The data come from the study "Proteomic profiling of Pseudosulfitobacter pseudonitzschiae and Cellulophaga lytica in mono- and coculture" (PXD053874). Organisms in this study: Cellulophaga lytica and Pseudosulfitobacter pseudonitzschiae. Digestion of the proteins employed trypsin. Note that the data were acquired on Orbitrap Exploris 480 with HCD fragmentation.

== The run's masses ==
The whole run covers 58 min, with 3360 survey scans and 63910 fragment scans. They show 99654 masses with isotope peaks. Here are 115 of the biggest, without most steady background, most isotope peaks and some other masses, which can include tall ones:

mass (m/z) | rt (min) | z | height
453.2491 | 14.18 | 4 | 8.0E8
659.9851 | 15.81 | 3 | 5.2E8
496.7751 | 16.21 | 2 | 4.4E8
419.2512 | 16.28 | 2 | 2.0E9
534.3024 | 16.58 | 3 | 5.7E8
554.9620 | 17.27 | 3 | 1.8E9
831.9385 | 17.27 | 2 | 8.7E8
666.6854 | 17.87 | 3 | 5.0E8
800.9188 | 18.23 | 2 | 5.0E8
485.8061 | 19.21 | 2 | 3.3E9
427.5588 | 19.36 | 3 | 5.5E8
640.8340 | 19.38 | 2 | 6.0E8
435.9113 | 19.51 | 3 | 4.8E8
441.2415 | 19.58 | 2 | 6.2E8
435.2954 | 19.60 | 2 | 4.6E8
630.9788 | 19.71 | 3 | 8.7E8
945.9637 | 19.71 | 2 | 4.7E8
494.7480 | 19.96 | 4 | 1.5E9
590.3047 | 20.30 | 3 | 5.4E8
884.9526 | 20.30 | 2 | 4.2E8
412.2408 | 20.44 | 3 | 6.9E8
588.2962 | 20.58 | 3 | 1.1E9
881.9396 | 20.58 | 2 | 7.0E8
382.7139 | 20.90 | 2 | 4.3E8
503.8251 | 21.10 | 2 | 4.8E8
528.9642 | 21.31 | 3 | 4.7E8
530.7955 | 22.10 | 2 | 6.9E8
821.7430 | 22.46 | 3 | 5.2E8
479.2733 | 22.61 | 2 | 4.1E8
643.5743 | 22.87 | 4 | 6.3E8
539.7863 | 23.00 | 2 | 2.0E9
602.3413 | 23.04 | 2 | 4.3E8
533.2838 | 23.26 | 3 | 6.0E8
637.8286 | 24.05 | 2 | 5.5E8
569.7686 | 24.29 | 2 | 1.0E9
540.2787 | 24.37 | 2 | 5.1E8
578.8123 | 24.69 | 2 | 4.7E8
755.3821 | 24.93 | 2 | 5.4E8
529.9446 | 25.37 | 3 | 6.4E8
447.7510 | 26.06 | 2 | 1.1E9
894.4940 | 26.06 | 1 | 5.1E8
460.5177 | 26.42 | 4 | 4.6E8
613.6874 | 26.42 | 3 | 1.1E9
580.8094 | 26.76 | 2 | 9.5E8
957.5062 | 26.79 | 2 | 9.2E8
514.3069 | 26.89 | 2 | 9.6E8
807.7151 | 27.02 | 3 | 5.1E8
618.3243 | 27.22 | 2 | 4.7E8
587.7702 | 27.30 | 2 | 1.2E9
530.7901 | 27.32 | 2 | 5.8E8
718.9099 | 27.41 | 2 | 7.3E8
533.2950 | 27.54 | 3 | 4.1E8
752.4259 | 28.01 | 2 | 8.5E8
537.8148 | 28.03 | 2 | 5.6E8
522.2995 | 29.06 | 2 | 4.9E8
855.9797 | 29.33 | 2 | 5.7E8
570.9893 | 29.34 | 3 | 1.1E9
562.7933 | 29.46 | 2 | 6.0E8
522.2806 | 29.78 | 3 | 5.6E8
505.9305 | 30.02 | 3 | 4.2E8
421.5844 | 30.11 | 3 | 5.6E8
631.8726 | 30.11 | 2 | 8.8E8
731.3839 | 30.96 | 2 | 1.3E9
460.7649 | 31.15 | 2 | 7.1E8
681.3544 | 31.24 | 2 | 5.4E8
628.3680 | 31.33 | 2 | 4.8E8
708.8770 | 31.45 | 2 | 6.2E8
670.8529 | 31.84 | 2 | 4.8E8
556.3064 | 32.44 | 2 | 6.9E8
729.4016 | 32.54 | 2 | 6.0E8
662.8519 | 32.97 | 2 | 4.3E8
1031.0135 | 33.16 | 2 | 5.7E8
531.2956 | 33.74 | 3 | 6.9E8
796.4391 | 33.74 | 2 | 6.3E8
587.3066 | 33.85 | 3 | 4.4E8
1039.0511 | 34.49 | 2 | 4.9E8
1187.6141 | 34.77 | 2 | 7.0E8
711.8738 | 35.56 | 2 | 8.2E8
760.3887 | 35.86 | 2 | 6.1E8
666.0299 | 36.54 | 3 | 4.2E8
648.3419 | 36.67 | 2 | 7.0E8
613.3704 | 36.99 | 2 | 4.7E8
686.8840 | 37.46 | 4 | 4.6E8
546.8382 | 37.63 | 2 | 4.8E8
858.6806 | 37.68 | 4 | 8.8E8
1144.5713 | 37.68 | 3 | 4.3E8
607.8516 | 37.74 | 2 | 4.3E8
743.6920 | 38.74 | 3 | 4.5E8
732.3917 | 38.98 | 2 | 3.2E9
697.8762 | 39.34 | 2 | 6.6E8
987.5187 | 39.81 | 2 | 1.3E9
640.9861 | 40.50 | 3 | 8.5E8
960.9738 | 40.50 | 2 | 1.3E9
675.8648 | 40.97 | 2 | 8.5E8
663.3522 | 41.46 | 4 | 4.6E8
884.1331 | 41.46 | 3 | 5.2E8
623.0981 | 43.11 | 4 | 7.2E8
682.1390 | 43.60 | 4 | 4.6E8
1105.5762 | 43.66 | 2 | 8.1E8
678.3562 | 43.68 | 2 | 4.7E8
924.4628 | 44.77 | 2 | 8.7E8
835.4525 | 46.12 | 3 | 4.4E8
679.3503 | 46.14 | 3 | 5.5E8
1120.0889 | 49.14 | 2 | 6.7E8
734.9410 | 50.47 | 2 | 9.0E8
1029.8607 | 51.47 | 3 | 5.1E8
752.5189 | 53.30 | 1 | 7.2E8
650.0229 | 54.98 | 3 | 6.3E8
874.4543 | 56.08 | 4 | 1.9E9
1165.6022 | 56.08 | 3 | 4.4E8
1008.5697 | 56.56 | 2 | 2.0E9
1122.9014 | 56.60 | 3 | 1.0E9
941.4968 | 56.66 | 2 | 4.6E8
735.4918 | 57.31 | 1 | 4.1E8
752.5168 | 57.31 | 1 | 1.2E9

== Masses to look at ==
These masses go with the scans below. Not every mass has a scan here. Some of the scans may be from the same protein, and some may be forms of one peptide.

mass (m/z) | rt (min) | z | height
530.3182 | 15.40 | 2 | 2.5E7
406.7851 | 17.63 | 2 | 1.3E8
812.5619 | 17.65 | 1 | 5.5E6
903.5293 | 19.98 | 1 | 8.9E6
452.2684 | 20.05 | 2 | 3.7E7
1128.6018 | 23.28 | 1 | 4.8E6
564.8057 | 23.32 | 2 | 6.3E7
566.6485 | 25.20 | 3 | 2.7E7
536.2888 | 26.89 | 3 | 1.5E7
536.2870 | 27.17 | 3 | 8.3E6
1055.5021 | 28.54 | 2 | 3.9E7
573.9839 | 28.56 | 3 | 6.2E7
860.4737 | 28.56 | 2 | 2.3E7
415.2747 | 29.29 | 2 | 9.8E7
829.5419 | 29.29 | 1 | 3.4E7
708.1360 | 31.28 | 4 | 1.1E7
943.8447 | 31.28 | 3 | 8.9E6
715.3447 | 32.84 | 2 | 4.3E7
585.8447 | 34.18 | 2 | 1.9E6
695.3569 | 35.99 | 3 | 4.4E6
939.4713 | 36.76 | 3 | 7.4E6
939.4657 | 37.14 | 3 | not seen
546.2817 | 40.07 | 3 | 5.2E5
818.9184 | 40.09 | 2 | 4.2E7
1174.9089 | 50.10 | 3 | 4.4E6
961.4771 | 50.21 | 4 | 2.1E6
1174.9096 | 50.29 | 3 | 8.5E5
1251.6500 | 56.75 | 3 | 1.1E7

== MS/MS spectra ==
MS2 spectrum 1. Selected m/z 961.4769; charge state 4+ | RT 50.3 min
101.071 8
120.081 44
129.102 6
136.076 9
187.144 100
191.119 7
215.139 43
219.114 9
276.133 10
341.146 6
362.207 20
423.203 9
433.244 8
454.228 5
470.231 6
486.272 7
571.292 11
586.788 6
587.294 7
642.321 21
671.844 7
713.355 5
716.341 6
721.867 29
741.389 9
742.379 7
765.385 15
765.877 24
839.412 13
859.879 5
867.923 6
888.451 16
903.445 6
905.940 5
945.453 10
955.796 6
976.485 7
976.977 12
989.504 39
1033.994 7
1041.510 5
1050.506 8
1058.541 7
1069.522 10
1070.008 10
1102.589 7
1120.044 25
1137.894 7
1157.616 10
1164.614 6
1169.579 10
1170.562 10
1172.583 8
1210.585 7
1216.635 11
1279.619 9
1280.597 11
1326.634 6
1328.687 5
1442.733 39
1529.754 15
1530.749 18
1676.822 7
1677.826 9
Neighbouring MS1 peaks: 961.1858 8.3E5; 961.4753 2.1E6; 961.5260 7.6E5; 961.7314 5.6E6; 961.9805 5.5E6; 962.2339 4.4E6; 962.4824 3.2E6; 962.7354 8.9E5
Peak assignments: 187.14 a2; 120.08 imm F; 215.14 b2; 989.50 y9; 1442.73 y13; 721.87 y13++; 642.32 y6; 362.21 b3; 1530.75 y14 M+1; 888.45 y8; 765.39 y14++; 1529.75 y14; 571.29 y5; 1216.64 y11; 276.13 internal FQ; 741.39 y7; 423.20 internal FFQ; 1677.83 y15 M+1; 219.11 internal FA; 433.24 b4; 101.07 imm Q; 1102.59 y10; 742.38 b14-H2O++; 1676.82 y15; 486.27 b5-H2O; 976.49 y17++; 191.12 internal FA-CO; 1326.63 y24-NH3++; 470.23 y4; 341.15 internal PEN; 129.10 y1-H2O; 454.23 internal PENL; 713.36 y13-NH3++; 1041.51 y18-NH3++
Peptide call: TIFAAGNDDLRPVMSGVFFQFSPENLTFVATDAHK
ID confidence: fairly confident
From: Beta sliding clamp (Celly_3202, F0REK4)

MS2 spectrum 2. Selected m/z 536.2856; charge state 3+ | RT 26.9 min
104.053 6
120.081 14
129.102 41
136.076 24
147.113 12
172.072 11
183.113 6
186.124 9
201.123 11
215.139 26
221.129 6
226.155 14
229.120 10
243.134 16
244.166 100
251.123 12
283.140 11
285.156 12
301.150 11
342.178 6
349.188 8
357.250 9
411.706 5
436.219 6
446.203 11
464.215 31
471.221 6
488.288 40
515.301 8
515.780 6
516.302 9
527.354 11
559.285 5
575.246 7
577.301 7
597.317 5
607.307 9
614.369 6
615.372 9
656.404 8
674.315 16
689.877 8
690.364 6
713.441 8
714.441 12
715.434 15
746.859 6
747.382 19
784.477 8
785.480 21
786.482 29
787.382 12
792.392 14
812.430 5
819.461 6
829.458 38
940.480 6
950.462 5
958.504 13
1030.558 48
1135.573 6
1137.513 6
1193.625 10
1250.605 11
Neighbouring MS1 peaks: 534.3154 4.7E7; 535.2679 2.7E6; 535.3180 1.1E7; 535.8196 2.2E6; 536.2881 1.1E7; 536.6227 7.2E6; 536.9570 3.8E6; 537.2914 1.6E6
Peak assignments: 244.17 y2; 1030.56 y9; 129.10 y1-H2O; 464.22 internal DGKY; 136.08 imm Y; 747.38 y13++; 674.32 internal PNYEAV; 226.16 y2-H2O; 147.11 y1; 301.15 internal DGK; 201.12 a2; 527.35 y5; 1250.61 b11; 1193.63 y10; 229.12 b2; 357.25 y3; 349.19 internal GKY; 689.88 y12++; 656.40 y6; 577.30 b5; 575.25 internal PNYEA; 515.78 y9++; 819.46 y7; 559.29 b5-H2O; 597.32 y10++
Peptide call: IDGKYPNYEAVIPK
ID confidence: fairly confident
From: Beta sliding clamp (Celly_3202, F0REK4)

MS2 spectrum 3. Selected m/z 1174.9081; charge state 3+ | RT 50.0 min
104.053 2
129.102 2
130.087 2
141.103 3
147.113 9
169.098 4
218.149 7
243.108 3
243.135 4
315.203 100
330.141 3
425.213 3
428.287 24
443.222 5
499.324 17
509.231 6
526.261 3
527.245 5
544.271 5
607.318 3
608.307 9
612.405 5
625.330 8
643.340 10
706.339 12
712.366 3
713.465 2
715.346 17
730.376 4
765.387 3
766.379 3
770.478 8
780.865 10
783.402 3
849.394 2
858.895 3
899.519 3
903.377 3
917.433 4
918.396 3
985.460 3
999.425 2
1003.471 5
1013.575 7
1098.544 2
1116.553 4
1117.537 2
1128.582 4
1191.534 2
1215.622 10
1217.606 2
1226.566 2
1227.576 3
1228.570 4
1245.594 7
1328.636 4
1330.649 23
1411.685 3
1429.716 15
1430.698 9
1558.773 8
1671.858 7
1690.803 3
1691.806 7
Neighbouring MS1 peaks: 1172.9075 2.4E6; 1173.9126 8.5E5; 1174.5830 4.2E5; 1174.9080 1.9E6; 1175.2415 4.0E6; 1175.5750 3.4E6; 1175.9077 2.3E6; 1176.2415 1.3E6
Peak assignments: 315.20 y3; 428.29 y4; 1330.65 y13; 499.32 y5; 1429.72 y14; 1215.62 y12; 643.34 b6; 147.11 y1; 608.31 y12++; 770.48 y8; 625.33 b6-H2O; 1558.77 y15; 218.15 y2; 1671.86 y16; 1245.59 b12; 544.27 b5; 527.25 b5-NH3; 612.41 y6; 443.22 b4; 1003.47 b10; 1128.58 y11; 1228.57 b12-NH3; 1328.64 b13-H2O; 169.10 internal PA; 1116.55 b11; 730.38 b7; 243.14 internal LE; 783.40 b8-H2O; 243.11 b2; 899.52 y9; 1227.58 b12-H2O; 712.37 b7-H2O; 141.10 internal PA-CO; 526.26 b5-H2O; 425.21 b4-H2O; 985.46 b10-H2O; 330.14 b3; 129.10 y1-H2O; 104.05 imm M; 1217.61 a12; 130.09 y1-NH3; 1098.54 b11-H2O
Peptide call: QNSLTVSASDLETTMSSVLEVDSDNEGTIALPAK
ID confidence: confident
From: Beta sliding clamp (Celly_3202, F0REK4)

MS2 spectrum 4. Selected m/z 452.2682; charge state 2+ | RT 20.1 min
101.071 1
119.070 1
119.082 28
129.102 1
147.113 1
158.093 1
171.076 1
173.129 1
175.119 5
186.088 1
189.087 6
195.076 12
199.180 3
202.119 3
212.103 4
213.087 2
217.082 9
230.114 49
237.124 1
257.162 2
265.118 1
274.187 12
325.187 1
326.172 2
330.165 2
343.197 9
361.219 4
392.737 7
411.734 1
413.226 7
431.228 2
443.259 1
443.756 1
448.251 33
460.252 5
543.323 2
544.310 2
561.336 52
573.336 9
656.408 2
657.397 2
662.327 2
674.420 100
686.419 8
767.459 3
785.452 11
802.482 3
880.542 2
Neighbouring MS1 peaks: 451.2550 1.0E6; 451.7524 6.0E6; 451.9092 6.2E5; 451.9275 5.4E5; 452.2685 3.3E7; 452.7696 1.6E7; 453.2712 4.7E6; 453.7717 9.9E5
Peak assignments: 674.42 y6; 561.34 y5; 230.11 b2; 448.25 y4; 274.19 y2; 785.45 y7-NH3; 343.20 b3; 392.74 y7-H2O++; 175.12 y1; 361.22 y3; 212.10 b2-H2O; 202.12 a2; 802.48 y7; 657.40 y6-NH3; 656.41 y6-H2O; 326.17 b3-NH3; 213.09 b2-NH3; 431.23 y4-NH3; 544.31 y5-NH3; 257.16 y2-NH3; 443.76 prec-NH3++; 443.26 prec-H2O++; 101.07 imm Q; 325.19 b3-H2O; 158.09 y1-NH3
Peptide call: TQLLSSVR
ID confidence: confident
From: Beta sliding clamp (Celly_3202, F0REK4)

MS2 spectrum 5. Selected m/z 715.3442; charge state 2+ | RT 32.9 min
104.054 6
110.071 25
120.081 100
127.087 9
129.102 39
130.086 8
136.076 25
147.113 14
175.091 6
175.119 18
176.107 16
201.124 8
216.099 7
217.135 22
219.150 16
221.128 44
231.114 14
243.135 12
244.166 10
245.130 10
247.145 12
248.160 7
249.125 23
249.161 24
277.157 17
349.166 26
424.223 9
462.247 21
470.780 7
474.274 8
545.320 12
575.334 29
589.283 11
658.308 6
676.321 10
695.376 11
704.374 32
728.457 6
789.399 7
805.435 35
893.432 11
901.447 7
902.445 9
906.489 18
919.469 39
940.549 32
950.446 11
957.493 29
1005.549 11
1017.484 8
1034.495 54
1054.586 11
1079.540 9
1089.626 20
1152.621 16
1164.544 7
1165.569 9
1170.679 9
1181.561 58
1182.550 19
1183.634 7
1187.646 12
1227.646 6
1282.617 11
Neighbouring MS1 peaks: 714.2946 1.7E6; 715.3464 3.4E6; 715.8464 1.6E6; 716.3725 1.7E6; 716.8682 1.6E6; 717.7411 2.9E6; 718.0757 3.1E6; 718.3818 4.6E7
Peak assignments: 120.08 imm F; 1181.56 y9; 1034.50 y8; 221.13 a2; 919.47 y7; 805.44 y6; 704.37 y5; 575.33 y4; 349.17 y2; 249.13 b2; 462.25 y3; 175.12 y1; 231.11 b2-H2O; 243.14 internal EL; 1282.62 y10; 902.45 y7-NH3; 1017.48 y8-NH3; 1164.54 y9-NH3; 216.10 internal NT; 901.45 y7-H2O
Peptide call: FTFDNTELIC[+71.0371]R
ID confidence: fairly confident
From: Beta sliding clamp (Celly_3202, F0REK4)

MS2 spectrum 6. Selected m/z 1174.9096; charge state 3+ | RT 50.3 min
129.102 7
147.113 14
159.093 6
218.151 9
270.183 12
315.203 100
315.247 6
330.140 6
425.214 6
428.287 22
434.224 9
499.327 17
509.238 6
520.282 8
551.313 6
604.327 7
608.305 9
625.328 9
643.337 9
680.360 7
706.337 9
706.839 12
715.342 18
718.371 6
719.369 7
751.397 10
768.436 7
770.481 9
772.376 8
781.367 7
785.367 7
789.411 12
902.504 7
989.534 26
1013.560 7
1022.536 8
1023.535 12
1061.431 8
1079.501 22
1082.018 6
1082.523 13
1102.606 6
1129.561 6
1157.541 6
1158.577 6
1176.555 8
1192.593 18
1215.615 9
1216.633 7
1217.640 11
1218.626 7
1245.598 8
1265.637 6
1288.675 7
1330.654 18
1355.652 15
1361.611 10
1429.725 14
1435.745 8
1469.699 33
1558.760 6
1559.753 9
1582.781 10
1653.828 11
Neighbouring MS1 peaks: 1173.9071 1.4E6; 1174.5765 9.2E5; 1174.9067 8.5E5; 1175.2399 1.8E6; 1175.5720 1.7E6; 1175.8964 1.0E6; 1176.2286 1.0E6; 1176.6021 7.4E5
Same precursor as scan 3 and at about the same time. The peaks in common include scan 3's y4, y5, y8, y12, y12++, y13, y14 and y15.
Peak assignments: 315.20 y3; 428.29 y4; 1330.65 y13; 499.33 y5; 1429.73 y14; 147.11 y1; 706.84 y14-NH3++; 1653.83 y16-H2O; 608.31 y12++; 625.33 b6-H2O; 218.15 y2; 1215.62 y12; 1559.75 y15 M+1; 643.34 b6; 770.48 y8; 1245.60 b12; 129.10 y1-H2O; 1013.56 y10; 330.14 b3; 425.21 b4-H2O; 1558.76 y15
Peptide call: QNSLTVSASDLETTMSSVLEVDSDNEGTIALPAK
ID confidence: fairly confident
From: Beta sliding clamp (Celly_3202, F0REK4)
Apparently also in the isolation window: AWGDNLQGTGFDVPNNSWEFADISLANGLSEAK, charge 3, m/z 1175.23; its peaks: 434.22 y4; 604.33 y6; 718.37 y7; 789.41 y8; 989.53 y10; 1102.61 y11; 1217.64 y12; 1288.68 y13; 1361.61 b13; 1435.75 y14

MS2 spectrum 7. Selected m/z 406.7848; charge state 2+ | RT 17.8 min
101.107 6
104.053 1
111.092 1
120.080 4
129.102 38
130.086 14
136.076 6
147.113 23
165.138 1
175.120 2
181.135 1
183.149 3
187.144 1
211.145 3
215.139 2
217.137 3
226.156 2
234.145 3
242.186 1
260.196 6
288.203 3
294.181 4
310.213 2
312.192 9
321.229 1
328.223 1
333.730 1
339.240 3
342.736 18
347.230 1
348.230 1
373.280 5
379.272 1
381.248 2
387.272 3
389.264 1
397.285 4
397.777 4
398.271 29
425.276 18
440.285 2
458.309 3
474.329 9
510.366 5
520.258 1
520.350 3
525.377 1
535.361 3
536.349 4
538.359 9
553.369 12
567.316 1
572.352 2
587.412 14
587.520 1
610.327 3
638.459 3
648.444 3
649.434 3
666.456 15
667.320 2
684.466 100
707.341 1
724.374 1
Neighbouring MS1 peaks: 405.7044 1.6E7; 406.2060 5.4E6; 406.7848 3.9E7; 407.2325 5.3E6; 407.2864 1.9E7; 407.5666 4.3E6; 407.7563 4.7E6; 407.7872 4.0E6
Peak assignments: 684.47 y6; 129.10 y1-H2O; 398.27 prec-NH3++; 147.11 y1; 342.74 y6++; 425.28 internal PLTL; 666.46 b6; 587.41 y5; 130.09 y1-NH3; 553.37 b5; 312.19 internal PLT; 474.33 y4; 538.36 internal PLTLL; 101.11 a1; 260.20 y2; 373.28 y3; 536.35 b5-NH3; 294.18 internal PLT-H2O; 397.78 prec-H2O++; 649.43 b6-NH3; 211.15 internal PL; 648.44 b6-H2O; 339.24 b3; 535.36 b5-H2O; 638.46 a6; 183.15 internal PL-CO; 440.29 b4; 310.21 internal LTL-H2O; 215.14 internal LT; 226.16 b2; 321.23 b3-H2O; 242.19 y2-H2O; 328.22 internal LTL; 187.14 internal LT-CO; 333.73 b6++; 525.38 a5
Peptide call: KPLTLLK
ID confidence: confident
From: Beta sliding clamp (Celly_3202, F0REK4)

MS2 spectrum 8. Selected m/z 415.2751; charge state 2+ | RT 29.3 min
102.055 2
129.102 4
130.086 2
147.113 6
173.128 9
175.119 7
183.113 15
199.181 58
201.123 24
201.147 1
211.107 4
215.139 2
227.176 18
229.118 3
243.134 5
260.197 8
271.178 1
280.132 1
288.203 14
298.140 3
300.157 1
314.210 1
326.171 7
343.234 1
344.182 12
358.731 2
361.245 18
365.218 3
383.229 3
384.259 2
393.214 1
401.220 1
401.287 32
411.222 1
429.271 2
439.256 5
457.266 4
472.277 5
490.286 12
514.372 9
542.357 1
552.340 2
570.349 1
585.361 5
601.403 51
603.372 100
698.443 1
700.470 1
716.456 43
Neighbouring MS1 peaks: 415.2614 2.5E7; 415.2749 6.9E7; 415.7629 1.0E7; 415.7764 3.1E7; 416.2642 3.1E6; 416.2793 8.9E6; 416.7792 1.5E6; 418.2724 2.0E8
Peak assignments: 603.37 y5; 199.18 a2; 716.46 y6; 361.25 y3; 227.18 b2; 344.18 internal LET; 490.29 y4; 260.20 y2; 326.17 internal LET-H2O; 147.11 y1; 243.13 internal LE; 472.28 y4-H2O; 585.36 y5-H2O; 129.10 y1-H2O; 457.27 internal LLET; 102.06 imm E; 215.14 internal TL; 552.34 b5-H2O; 358.73 y6++; 130.09 y1-NH3; 698.44 y6-H2O; 570.35 b5; 542.36 a5; 343.23 y3-H2O
Peptide call: LLLETLK
ID confidence: confident
From: Beta sliding clamp (Celly_3202, F0REK4)
Apparently also in the isolation window: EVSLLLR, charge 2, m/z 415.26; its peaks: 175.12 y1; 229.12 b2; 288.20 y2; 401.29 y3; 514.37 y4; 601.40 y5; 700.47 y6

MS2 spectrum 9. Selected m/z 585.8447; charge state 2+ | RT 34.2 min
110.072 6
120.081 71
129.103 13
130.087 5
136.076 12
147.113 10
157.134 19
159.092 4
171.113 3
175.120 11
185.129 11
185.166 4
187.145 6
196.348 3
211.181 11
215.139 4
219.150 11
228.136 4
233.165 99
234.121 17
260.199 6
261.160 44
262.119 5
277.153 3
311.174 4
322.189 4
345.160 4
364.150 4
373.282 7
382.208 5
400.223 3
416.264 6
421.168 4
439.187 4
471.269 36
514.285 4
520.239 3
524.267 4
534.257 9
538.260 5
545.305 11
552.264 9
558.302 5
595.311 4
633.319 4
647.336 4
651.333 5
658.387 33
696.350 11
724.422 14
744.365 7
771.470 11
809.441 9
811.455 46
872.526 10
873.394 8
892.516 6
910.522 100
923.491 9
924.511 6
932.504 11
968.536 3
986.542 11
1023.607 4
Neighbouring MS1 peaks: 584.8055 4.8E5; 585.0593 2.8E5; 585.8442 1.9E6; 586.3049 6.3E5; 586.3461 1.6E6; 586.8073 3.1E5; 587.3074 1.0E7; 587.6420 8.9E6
Peak assignments: 910.52 y8; 233.17 a2; 120.08 imm F; 811.46 y7; 261.16 b2; 724.42 y6; 129.10 y1-H2O; 136.08 imm Y; 147.11 y1; 373.28 y3; 260.20 y2; 892.52 y8-H2O; 130.09 y1-NH3; 1023.61 y9; 277.15 internal YL
Peptide call: FIVSSTYLLK
ID confidence: confident
From: Beta sliding clamp (Celly_3202, F0REK4)
Apparently also in the isolation window: ALNTILEAGLR, charge 2, m/z 585.85; its peaks: 175.12 y1; 185.13 b2; 416.26 y4; 545.31 y5; 658.39 y6; 771.47 y7; 872.53 y8

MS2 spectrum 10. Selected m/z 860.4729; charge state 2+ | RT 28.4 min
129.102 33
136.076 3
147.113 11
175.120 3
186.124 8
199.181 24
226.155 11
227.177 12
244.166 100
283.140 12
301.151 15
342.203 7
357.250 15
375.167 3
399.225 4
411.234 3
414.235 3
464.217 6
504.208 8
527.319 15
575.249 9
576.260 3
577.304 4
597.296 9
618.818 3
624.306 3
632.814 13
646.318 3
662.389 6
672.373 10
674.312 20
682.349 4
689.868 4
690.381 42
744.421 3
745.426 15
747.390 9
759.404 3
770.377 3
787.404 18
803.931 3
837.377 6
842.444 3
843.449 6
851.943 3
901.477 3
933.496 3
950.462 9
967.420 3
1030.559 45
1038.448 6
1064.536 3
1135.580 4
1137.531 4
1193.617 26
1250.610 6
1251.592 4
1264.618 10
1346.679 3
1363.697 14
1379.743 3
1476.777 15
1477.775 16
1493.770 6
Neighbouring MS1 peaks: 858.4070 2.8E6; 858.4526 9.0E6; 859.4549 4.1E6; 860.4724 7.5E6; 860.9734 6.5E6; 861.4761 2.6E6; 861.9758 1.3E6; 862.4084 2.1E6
Against scan 2, the neutral mass is about 113.10 Da heavier. Shared peaks include that scan's y1, y2, y3, y9, y10, y12++ and y13++. Shifted by that mass: scan 2's b5 to 690.38 (b6 here), b11 to 1363.70 (b12 here).
Peak assignments: 244.17 y2; 1030.56 y9; 690.38 b6; 129.10 y1-H2O; 1193.62 y10; 199.18 a2; 674.31 internal PNYEAV; 787.40 b14++; 1477.78 b13 M+1; 301.15 internal DGK; 357.25 y3; 527.32 b5; 1476.78 b13; 1363.70 b12; 632.81 b11++; 227.18 b2; 226.16 y2-H2O; 147.11 y1; 1264.62 b11; 672.37 b6-H2O; 597.30 b10++; 575.25 internal PNYEA; 747.39 y13++; 186.12 internal GK; 504.21 internal PNYE; 342.20 b3; 1493.77 y13; 464.22 internal DGKY; 662.39 a6; 689.87 y12++; 399.23 b4; 682.35 b12++; 1064.54 b9; 803.93 y14++; 1346.68 b12-NH3; 933.50 y8; 901.48 b8; 375.17 internal YPN; 624.31 b11-NH3++; 851.94 prec-NH3++; 414.24 internal IDGK; 136.08 imm Y
Peptide call: LIDGKYPNYEAVIPK
ID confidence: confident
From: Beta sliding clamp (Celly_3202, F0REK4)

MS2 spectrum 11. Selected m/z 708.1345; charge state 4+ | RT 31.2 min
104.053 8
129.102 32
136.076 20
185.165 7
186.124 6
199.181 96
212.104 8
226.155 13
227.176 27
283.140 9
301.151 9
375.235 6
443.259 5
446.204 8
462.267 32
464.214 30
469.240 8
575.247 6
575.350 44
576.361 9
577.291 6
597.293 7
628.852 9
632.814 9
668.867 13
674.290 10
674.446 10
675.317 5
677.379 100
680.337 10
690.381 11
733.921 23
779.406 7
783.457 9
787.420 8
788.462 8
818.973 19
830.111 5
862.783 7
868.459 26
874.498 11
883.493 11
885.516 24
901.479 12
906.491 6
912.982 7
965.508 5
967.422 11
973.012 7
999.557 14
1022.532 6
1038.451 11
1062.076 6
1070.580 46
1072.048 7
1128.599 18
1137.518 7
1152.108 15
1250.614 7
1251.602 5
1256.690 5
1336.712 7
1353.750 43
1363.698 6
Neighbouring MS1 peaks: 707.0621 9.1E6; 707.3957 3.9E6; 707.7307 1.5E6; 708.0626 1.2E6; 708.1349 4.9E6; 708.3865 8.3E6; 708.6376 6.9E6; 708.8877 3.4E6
Relative to scan 10, the neutral mass is about 1109.58 Da heavier. Shared peaks include scan 10's b2, b6, b8, b10++, b11++ and b12. Shifted by that mass: that scan's y1 to 1256.69 (y11 here), y2 to 1353.75 (y12 here).
Peak assignments: 677.38 y12++; 199.18 a2; 1070.58 y19++; 575.35 y5; 1353.75 y12; 462.27 y4; 464.21 internal DGKY; 227.18 b2; 868.46 y23+++; 885.52 y8; 733.92 y13++; 136.08 imm Y; 818.97 y15++; 1128.60 y10; 1152.11 y20++; 999.56 y9; 226.16 internal PK; 668.87 y12-NH3++; 901.48 b8; 690.38 b6; 874.50 y16-H2O++; 883.49 y16++; 680.34 internal PKENPN; 783.46 y14++; 632.81 b11++; 301.15 internal DGK; 628.85 y11++; 469.24 internal PKEN; 212.10 internal PN; 788.46 y7; 597.29 b10++; 973.01 b17++; 1336.71 y12-NH3; 186.12 internal GK; 575.25 internal PNYEA; 375.24 y3; 1363.70 b12; 443.26 y8++; 830.11 y22+++; 1256.69 y11
Peptide call: LIDGKYPNYEAVIPKENPNVLSISR
ID confidence: confident
From: Beta sliding clamp (Celly_3202, F0REK4)

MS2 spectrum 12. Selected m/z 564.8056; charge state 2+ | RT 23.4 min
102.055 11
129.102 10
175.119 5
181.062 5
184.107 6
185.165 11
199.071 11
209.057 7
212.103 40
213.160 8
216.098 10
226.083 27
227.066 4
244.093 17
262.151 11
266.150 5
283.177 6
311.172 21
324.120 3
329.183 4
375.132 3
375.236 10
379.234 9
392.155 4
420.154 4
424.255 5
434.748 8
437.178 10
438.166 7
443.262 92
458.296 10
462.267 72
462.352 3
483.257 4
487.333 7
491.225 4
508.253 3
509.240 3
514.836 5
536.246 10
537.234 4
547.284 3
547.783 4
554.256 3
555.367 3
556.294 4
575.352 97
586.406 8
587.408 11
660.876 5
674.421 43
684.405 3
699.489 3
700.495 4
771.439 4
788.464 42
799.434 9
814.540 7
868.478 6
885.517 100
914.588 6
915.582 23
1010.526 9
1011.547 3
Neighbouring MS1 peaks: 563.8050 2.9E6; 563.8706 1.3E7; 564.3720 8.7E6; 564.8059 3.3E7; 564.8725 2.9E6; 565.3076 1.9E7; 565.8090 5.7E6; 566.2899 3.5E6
Compared with scan 11, this peptide measures about 1700.91 Da lighter. The peaks in common include that scan's y3, y4, y5, y7, y8 and y8++.
Peak assignments: 885.52 y8; 575.35 y5; 443.26 y8++; 462.27 y4; 674.42 y6; 788.46 y7; 212.10 internal NP; 226.08 b2-H2O; 311.17 internal PNV; 244.09 b2; 185.17 internal VL-CO; 262.15 y2; 102.06 a1; 375.24 y3; 216.10 a2; 437.18 b4-H2O; 536.25 b5-H2O; 434.75 y8-NH3++; 213.16 internal VL; 438.17 b4-NH3; 184.11 internal NP-CO; 175.12 y1; 424.26 internal PNVL; 771.44 y7-NH3; 556.29 prec-NH3++; 227.07 b2-NH3; 537.23 b5-NH3; 554.26 b5; 324.12 b3-NH3
Peptide call: ENPNVLSISR
ID confidence: confident
From: Beta sliding clamp (Celly_3202, F0REK4)

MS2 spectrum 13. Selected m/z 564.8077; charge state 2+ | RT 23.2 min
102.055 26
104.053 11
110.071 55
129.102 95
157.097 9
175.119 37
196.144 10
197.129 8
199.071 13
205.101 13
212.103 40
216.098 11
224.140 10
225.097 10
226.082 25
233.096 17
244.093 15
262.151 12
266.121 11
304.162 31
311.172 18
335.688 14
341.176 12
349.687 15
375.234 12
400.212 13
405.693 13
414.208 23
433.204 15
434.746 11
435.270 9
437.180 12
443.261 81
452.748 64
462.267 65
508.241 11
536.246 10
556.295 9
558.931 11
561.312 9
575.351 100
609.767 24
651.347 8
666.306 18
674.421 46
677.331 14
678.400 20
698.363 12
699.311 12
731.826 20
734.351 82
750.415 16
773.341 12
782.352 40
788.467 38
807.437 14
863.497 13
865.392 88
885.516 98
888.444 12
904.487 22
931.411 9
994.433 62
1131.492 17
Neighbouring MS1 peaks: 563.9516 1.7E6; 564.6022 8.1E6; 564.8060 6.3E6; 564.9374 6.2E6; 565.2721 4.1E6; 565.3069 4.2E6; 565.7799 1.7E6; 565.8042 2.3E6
The same precursor as scan 12 and at about the same time. The peaks in common include that scan's y2, y3, y4, y5, y6, y7, y8 and y8++.
Peak assignments: 575.35 y5; 885.52 y8; 443.26 y8++; 462.27 y4; 674.42 y6; 788.47 y7; 175.12 y1; 102.06 a1; 226.08 b2-H2O; 311.17 internal PNV; 244.09 b2; 262.15 y2; 437.18 b4-H2O; 375.23 y3; 434.75 y8-NH3++; 216.10 a2; 536.25 b5-H2O; 556.30 prec-NH3++
Peptide call: ENPNVLSISR
ID confidence: confident
From: Beta sliding clamp (Celly_3202, F0REK4)

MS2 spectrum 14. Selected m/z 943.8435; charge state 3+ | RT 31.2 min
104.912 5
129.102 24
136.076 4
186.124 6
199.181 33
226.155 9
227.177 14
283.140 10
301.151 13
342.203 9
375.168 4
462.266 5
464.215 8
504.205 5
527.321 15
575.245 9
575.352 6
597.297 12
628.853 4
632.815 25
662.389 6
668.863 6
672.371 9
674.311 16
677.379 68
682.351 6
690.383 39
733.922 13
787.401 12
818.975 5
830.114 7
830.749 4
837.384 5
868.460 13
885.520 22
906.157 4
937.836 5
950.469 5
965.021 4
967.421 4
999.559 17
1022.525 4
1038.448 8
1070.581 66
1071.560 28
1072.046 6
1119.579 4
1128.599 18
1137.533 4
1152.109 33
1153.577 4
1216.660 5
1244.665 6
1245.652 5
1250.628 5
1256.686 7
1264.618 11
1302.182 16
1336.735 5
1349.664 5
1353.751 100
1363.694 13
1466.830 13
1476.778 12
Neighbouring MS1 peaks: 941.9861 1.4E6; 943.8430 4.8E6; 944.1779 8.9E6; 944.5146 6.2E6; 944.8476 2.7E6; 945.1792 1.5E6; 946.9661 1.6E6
The same neutral mass as scan 11, in a different charge state and at about the same time. Shared peaks include scan 11's y12, y12++, y13++, y15++, y19++, y20++, y22+++ and y23+++.
Peak assignments: 1353.75 y12; 677.38 y12++; 1070.58 y19++; 690.38 b6; 1152.11 y20++; 199.18 a2; 632.82 b11++; 885.52 y8; 1128.60 y10; 999.56 y9; 1302.18 y23++; 674.31 internal PNYEAV; 527.32 b5; 227.18 b2; 1363.69 b12; 868.46 y23+++; 301.15 internal DGK; 733.92 y13++; 1466.83 y13; 597.30 b10++; 1476.78 b13; 1264.62 b11; 226.16 internal PK; 672.37 b6-H2O; 575.25 internal PNYEA; 342.20 b3; 464.22 internal DGKY; 830.11 y22+++; 1244.67 y22++; 186.12 internal GK; 682.35 b12++; 662.39 a6; 668.86 y12-NH3++; 575.35 y5; 818.98 y15++; 462.27 y4; 1336.74 y12-NH3; 937.84 prec-H2O+++; 628.85 y11++; 375.17 internal YPN; 136.08 imm Y; 965.02 y17++; 1119.58 b20-NH3++
Peptide call: LIDGKYPNYEAVIPKENPNVLSISR
ID confidence: confident
From: Beta sliding clamp (Celly_3202, F0REK4)

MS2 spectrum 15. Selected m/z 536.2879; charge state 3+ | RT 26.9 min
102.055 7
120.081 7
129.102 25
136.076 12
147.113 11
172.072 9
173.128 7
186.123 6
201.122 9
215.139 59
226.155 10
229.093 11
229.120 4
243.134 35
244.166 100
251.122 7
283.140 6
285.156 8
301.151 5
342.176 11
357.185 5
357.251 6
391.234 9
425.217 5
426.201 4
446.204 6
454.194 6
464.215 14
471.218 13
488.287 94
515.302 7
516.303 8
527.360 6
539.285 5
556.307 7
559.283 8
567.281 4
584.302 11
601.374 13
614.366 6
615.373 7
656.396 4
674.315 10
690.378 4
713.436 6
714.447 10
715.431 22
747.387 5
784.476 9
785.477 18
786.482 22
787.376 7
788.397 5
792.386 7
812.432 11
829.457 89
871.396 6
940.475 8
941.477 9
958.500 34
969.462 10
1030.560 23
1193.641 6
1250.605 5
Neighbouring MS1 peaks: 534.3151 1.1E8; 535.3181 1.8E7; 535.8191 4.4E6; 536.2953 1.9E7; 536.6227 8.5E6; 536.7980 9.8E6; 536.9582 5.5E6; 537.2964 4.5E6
The same precursor as scan 2 and at about the same time. The peaks in common include scan 2's y1, y2, y3, y5, y6, y9, y10 and y13++.
Peak assignments: 244.17 y2; 129.10 y1-H2O; 1030.56 y9; 464.22 internal DGKY; 136.08 imm Y; 147.11 y1; 226.16 y2-H2O; 674.32 internal PNYEAV; 201.12 a2; 559.28 b5-H2O; 102.06 imm E; 357.25 y3; 527.36 y5; 1193.64 y10; 301.15 internal DGK; 1250.61 b11; 788.40 b7; 747.39 y13++; 656.40 y6; 229.12 b2
Peptide call: IDGKYPNYEAVIPK
ID confidence: confident
From: Beta sliding clamp (Celly_3202, F0REK4)

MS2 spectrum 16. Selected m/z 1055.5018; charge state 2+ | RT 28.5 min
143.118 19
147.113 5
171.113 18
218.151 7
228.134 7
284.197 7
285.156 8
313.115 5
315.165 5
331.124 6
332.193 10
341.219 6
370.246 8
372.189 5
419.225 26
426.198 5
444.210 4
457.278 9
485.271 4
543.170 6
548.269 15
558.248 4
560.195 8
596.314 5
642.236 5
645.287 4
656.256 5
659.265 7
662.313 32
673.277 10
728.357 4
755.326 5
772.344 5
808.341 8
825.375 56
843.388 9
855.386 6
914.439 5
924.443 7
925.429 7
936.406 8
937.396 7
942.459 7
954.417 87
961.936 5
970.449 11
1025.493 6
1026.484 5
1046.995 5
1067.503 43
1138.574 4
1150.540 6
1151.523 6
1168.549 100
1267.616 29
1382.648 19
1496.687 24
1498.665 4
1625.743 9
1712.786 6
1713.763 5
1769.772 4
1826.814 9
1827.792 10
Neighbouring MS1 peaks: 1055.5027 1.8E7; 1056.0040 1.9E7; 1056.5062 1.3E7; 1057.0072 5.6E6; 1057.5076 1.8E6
Peak assignments: 1168.55 y10; 954.42 y8; 825.38 y7; 1067.50 y9; 662.31 y6; 1267.62 y11; 419.23 y4; 1496.69 y13; 1382.65 y12; 143.12 a2; 171.11 b2; 548.27 y5; 970.45 y18++; 332.19 y3; 1625.74 y14; 843.39 b9; 457.28 a6; 1826.81 y17; 936.41 y8-H2O; 808.34 y7-NH3; 284.20 b3; 924.44 b10-H2O; 228.13 internal LGG; 218.15 y2; 942.46 b10; 925.43 b10-NH3; 937.40 y8-NH3; 1151.52 y10-NH3; 341.22 b4; 1150.54 y10-H2O; 331.12 internal SEN; 1025.49 b11-H2O; 147.11 y1; 313.12 internal SEN-H2O; 961.94 y18-NH3++; 315.17 y3-NH3; 1026.48 b11-NH3; 1047.00 prec-NH3++; 1769.77 y16; 645.29 y6-NH3; 1138.57 b12-H2O; 728.36 b8; 485.27 b6
Peptide call: GILGGSENDVTIEYNESNAK
ID confidence: confident
From: Beta sliding clamp (Celly_3202, F0REK4)

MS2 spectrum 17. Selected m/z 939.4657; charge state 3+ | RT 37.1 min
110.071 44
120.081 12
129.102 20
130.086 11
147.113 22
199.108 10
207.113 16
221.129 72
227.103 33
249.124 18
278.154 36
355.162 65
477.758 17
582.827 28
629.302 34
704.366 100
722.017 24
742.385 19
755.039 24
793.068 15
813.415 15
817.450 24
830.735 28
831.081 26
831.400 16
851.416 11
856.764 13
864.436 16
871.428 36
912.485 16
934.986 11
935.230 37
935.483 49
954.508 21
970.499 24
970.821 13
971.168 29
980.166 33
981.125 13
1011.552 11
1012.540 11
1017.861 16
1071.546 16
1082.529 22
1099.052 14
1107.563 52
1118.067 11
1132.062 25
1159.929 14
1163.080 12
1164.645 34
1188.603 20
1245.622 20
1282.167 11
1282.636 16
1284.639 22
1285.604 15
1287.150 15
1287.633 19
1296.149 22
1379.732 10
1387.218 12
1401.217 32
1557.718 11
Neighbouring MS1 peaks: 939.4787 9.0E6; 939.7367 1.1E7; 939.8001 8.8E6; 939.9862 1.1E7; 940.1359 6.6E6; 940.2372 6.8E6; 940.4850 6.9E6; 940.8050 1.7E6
Peak assignments: 221.13 a2; 355.16 internal PEQ; 1107.56 y20++; 110.07 imm H; 871.43 y8; 629.30 y6; 970.50 y9; 1284.64 y23++; 147.11 y1; 129.10 y1-H2O; 742.39 y7; 249.12 b2; 1071.55 y10; 813.42 b7; 1099.05 y20-NH3++; 856.76 y23+++; 1163.08 y21-NH3++; 120.08 imm F; 130.09 y1-NH3; 1557.72 y14
Peptide call: TFPEQPLTFVVEENNTVEISSNHGK
ID confidence: fairly confident
From: Beta sliding clamp (Celly_3202, F0REK4)

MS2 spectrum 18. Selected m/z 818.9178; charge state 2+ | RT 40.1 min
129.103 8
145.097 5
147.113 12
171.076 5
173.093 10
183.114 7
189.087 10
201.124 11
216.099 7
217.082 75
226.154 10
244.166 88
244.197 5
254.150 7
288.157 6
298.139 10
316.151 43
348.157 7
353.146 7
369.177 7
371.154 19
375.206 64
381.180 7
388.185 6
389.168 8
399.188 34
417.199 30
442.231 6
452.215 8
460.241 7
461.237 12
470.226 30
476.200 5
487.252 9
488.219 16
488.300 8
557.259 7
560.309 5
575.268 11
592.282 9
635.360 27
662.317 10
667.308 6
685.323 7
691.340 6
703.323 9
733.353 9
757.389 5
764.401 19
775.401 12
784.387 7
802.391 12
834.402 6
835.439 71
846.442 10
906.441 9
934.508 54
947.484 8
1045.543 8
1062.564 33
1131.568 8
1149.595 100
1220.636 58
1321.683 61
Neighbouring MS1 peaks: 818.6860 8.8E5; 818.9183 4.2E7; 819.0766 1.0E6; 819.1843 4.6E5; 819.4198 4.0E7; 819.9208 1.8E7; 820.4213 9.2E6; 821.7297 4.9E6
Peak assignments: 1149.60 y10; 244.17 y2; 217.08 b2; 835.44 y7; 375.21 y3; 1321.68 y12; 1220.64 y11; 934.51 y8; 316.15 b3; 399.19 b4-H2O; 1062.56 y9; 417.20 b4; 470.23 b5-H2O; 635.36 y5; 764.40 y6; 802.39 b8; 461.24 internal AEFI; 147.11 y1; 201.12 internal VT; 575.27 b6; 226.15 y2-H2O; 173.09 internal TA; 298.14 b3-H2O; 189.09 a2; 703.32 b7; 1045.54 y9-NH3; 129.10 y1-H2O; 183.11 internal VT-H2O; 784.39 b8-H2O; 685.32 b7-H2O; 216.10 internal SQ; 348.16 internal AEF; 557.26 b6-H2O; 288.16 a3; 388.19 internal TASQ; 145.10 internal TA-CO
Peptide call: TDVTASQVAEFIMPK
ID confidence: confident
From: Beta sliding clamp (Celly_3202, F0REK4)

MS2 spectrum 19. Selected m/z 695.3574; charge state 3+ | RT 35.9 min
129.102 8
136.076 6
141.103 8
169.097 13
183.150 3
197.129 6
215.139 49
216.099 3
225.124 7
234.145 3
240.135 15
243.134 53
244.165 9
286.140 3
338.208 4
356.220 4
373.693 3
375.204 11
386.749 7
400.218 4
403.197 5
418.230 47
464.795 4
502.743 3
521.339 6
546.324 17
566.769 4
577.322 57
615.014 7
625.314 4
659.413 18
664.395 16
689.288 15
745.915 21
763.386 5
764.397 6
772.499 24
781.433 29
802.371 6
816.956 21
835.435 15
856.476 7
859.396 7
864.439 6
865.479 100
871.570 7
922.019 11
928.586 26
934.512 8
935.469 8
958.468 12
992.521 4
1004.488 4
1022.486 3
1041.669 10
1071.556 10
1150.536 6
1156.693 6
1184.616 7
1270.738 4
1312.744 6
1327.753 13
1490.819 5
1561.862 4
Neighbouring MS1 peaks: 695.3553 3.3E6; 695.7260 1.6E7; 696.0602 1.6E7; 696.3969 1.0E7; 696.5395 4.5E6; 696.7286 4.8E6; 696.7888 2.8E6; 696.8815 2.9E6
Relative to scan 18, the neutral mass is about 447.23 Da heavier. Shared peaks include scan 18's y2, y3, y6, y7 and y8. Shifted by that mass: that scan's b3 to 763.39 (b6 here), b6 to 1022.49 (b9 here), b7 to 1150.54 (b10 here).
Peak assignments: 418.23 y7++; 835.44 y7; 375.20 y3; 244.17 y2; 129.10 y1-H2O; 934.51 y8; 935.47 b8; 136.08 imm Y; 1150.54 b10; 764.40 y6; 763.39 b6; 1004.49 b9-H2O; 625.31 b11++; 566.77 b10-H2O++; 373.69 y6-H2O++; 502.74 b9-H2O++; 1022.49 b9
Peptide call: YQRTDVTASQVAEFIMPK
ID confidence: fairly confident
From: Beta sliding clamp (Celly_3202, F0REK4)
Apparently also in the isolation window: EILPAAYGNDLGVILKPSSK, charge 3, m/z 695.73; its peaks: 234.15 y2; 243.13 b2; 356.22 b3; 546.32 y5; 659.41 y6; 928.59 y9; 1041.67 y10; 1156.69 y11; 1270.74 y12; 1327.75 y13; 1490.82 y14; 1561.86 y15

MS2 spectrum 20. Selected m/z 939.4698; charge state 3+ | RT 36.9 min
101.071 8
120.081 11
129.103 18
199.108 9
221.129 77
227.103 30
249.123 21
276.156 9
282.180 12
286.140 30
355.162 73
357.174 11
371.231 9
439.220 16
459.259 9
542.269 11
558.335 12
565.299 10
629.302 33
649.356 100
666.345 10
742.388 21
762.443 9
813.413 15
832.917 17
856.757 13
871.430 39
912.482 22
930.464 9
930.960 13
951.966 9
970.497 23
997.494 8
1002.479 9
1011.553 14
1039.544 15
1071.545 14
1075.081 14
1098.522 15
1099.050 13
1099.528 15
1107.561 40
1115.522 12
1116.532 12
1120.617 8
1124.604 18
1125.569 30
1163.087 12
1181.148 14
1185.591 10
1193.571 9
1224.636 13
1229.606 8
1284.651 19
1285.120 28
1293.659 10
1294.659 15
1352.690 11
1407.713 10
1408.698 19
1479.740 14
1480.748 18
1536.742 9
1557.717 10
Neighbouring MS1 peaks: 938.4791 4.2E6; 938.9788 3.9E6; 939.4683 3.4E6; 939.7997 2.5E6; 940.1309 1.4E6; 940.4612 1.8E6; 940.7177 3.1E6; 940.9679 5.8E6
Same precursor as scan 17 and at about the same time. Recurring here: scan 17's y7, y8, y9, y10, y14, y20++, y23++ and y23+++.
Peak assignments: 221.13 a2; 355.16 internal PEQ; 1107.56 y20++; 871.43 y8; 629.30 y6; 970.50 y9; 742.39 y7; 249.12 b2; 1408.70 prec++; 1284.65 y23++; 129.10 y1-H2O; 813.41 b7; 1071.55 y10; 1099.05 y20-NH3++; 856.76 y23+++; 1163.09 y21-NH3++; 542.27 y5; 120.08 imm F; 1557.72 y14; 1185.59 y11; 565.30 internal PEQPL; 666.35 internal PEQPLT; 951.97 y17++; 1002.48 y18++; 459.26 internal PLTF; 101.07 imm Q
Peptide call: TFPEQPLTFVVEENNTVEISSNHGK
ID confidence: confident
From: Beta sliding clamp (Celly_3202, F0REK4)

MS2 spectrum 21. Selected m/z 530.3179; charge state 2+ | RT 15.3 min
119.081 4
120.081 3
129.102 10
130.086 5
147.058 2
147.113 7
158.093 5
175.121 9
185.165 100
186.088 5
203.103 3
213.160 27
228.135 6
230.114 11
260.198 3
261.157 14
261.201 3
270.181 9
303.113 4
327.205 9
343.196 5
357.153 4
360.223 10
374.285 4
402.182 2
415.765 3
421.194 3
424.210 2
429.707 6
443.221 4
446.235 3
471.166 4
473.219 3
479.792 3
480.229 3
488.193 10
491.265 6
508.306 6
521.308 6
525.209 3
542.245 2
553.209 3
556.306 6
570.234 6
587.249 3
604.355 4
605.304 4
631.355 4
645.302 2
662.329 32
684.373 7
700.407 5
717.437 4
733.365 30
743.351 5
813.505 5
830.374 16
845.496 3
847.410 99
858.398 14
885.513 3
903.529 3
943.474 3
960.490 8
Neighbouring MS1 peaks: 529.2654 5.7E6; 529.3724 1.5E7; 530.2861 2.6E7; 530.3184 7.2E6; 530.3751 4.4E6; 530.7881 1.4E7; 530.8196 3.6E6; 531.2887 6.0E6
Relative to scan 4, this peptide measures about 156.10 Da heavier. Shared peaks include scan 4's b2, b3 and y1. Moved by the same mass: that scan's y4 to 604.36 (y5 here), y5 to 717.44 (y6 here).
Peak assignments: 230.11 b2; 175.12 y1; 521.31 prec-H2O++; 343.20 b3; 813.51 y7-NH3; 158.09 y1-NH3; 700.41 y6-NH3; 604.36 y5; 717.44 y6; 415.77 y7++; 479.79 y8++; 885.51 b8
Peptide call: TQLLSSVRR
ID confidence: leaning
From: Beta sliding clamp (Celly_3202, F0REK4), if the peptide is right
Apparently also in the isolation window: VINAGNMVNK, charge 2, m/z 530.29; its peaks: 147.11 y1; 213.16 b2; 261.16 y2; 327.21 b3; 360.22 y3; 491.27 y4; 605.30 y5; 662.33 y6; 733.37 y7; 847.41 y8; 960.49 y9

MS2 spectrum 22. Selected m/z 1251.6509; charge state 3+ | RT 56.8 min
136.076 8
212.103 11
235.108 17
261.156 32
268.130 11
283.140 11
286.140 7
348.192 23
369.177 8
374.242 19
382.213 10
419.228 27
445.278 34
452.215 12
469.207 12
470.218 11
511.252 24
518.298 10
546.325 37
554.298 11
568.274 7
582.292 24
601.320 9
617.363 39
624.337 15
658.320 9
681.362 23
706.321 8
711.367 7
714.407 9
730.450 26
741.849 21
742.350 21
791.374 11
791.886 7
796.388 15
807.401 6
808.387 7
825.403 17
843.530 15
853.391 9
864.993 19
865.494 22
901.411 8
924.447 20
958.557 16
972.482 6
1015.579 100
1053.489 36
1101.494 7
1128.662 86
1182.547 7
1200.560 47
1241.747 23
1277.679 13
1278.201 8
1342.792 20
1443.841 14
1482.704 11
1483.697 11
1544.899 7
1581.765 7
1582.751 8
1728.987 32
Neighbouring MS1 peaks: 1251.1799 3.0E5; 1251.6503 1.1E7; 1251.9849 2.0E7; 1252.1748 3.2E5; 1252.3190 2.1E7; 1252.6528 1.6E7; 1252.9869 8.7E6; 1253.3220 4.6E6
Peak assignments: 1015.58 y10; 1128.66 y11; 1200.56 b11; 617.36 y6; 546.33 y5; 1053.49 b10; 445.28 y4; 1728.99 y17; 261.16 y2; 419.23 b4; 730.45 y7; 511.25 internal PNAVE; 582.29 b5; 1241.75 y12; 348.19 b3; 681.36 b6; 865.49 y17++ M+1; 1342.79 y13; 924.45 b9; 374.24 y3; 864.99 y17++; 235.11 b2; 958.56 y9; 843.53 y8; 796.39 b7; 624.34 internal PNAVEL; 1443.84 y14; 283.14 internal PNA; 554.30 a5; 1483.70 b14 M+1; 1482.70 b14; 212.10 internal PN; 268.13 internal PST-H2O; 601.32 internal PSTTTI; 136.08 imm Y; 1182.55 b11-H2O; 1581.77 b15; 286.14 internal PST; 1544.90 y15
Peptide call: YALAYVDGAEFPNAVELSNPSTTTILGDILATAINK
ID confidence: confident
From: Beta sliding clamp (Celly_3202, F0REK4)

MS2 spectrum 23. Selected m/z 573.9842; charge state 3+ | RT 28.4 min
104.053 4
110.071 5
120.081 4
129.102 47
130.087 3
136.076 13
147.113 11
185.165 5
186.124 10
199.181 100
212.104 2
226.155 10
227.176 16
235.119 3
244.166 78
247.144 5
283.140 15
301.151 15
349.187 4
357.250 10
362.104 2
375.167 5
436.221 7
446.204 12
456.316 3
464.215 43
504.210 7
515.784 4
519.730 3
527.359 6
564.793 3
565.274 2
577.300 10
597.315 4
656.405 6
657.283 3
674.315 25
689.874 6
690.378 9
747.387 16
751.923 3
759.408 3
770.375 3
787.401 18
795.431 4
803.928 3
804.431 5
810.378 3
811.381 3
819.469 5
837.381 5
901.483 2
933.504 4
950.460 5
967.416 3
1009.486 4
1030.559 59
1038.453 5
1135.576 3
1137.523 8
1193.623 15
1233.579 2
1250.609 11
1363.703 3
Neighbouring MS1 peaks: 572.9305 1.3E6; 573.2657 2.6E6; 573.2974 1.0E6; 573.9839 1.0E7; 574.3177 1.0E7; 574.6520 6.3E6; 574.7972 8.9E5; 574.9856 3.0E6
Same neutral mass as scan 10, at another charge and at about the same time. The peaks in common include scan 10's y2, y3, y8, y9, y10, y12++, y13++ and y14++.
Peak assignments: 199.18 a2; 244.17 y2; 1030.56 y9; 129.10 y1-H2O; 464.22 internal DGKY; 674.32 internal PNYEAV; 747.39 y13++; 227.18 b2; 1193.62 y10; 301.15 internal DGK; 136.08 imm Y; 147.11 y1; 357.25 y3; 186.12 internal GK; 226.16 y2-H2O; 690.38 b6; 504.21 internal PNYE; 527.36 y5; 689.87 y12++; 656.41 y6; 804.43 y14++ M+1; 819.47 y7; 375.17 internal YPN; 597.32 y10++; 933.50 y8; 515.78 y9++; 349.19 internal GKY; 803.93 y14++; 456.32 y4; 1363.70 b12; 130.09 y1-NH3; 901.48 b8; 212.10 internal PN
Peptide call: LIDGKYPNYEAVIPK
ID confidence: confident
From: Beta sliding clamp (Celly_3202, F0REK4)

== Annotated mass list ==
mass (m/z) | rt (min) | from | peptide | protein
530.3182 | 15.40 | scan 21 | TQLLSSVRR (uncertain) | Beta sliding clamp (F0REK4), if the peptide is right
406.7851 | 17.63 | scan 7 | KPLTLLK | Beta sliding clamp (F0REK4)
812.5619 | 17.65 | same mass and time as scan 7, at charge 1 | KPLTLLK | Beta sliding clamp (F0REK4)
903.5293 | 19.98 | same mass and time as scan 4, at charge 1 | TQLLSSVR | Beta sliding clamp (F0REK4)
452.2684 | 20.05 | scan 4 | TQLLSSVR | Beta sliding clamp (F0REK4)
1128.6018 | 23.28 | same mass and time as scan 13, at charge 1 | ENPNVLSISR | Beta sliding clamp (F0REK4)
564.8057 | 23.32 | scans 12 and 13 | ENPNVLSISR | Beta sliding clamp (F0REK4)
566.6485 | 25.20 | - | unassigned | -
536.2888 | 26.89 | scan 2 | IDGKYPNYEAVIPK | Beta sliding clamp (F0REK4)
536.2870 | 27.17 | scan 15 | IDGKYPNYEAVIPK | Beta sliding clamp (F0REK4)
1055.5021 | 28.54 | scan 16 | GILGGSENDVTIEYNESNAK | Beta sliding clamp (F0REK4)
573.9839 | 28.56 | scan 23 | LIDGKYPNYEAVIPK | Beta sliding clamp (F0REK4)
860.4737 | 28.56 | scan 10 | LIDGKYPNYEAVIPK | Beta sliding clamp (F0REK4)
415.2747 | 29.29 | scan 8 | LLLETLK | Beta sliding clamp (F0REK4)
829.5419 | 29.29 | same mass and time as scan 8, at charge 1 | LLLETLK | Beta sliding clamp (F0REK4)
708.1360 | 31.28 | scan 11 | LIDGKYPNYEAVIPKENPNVLSISR | Beta sliding clamp (F0REK4)
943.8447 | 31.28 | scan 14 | LIDGKYPNYEAVIPKENPNVLSISR | Beta sliding clamp (F0REK4)
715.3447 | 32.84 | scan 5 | FTFDNTELIC[+71.0371]R | Beta sliding clamp (F0REK4)
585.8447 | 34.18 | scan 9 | FIVSSTYLLK | Beta sliding clamp (F0REK4)
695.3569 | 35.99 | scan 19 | YQRTDVTASQVAEFIMPK | Beta sliding clamp (F0REK4)
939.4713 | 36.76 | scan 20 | TFPEQPLTFVVEENNTVEISSNHGK | Beta sliding clamp (F0REK4)
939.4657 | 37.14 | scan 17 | TFPEQPLTFVVEENNTVEISSNHGK | Beta sliding clamp (F0REK4)
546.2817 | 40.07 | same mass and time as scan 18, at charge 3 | TDVTASQVAEFIMPK | Beta sliding clamp (F0REK4)
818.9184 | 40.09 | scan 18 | TDVTASQVAEFIMPK | Beta sliding clamp (F0REK4)
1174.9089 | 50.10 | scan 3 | QNSLTVSASDLETTMSSVLEVDSDNEGTIALPAK | Beta sliding clamp (F0REK4)
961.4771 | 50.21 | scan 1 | TIFAAGNDDLRPVMSGVFFQFSPENLTFVATDAHK | Beta sliding clamp (F0REK4)
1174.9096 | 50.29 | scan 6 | QNSLTVSASDLETTMSSVLEVDSDNEGTIALPAK | Beta sliding clamp (F0REK4)
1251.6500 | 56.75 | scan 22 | YALAYVDGAEFPNAVELSNPSTTTILGDILATAINK | Beta sliding clamp (F0REK4)

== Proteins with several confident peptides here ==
- Scans 1, 2, 3, 4, 5, 6, 7, 8, 9, 10, 11, 12, 13, 14, 15, 16, 17, 18, 19, 20, 22 and 23: 16 peptides of Beta sliding clamp (Celly_3202, F0REK4). These scans cover residues 3-12, 39-175 and 179-267 of its 373 residues. Scan 21 may belong here too.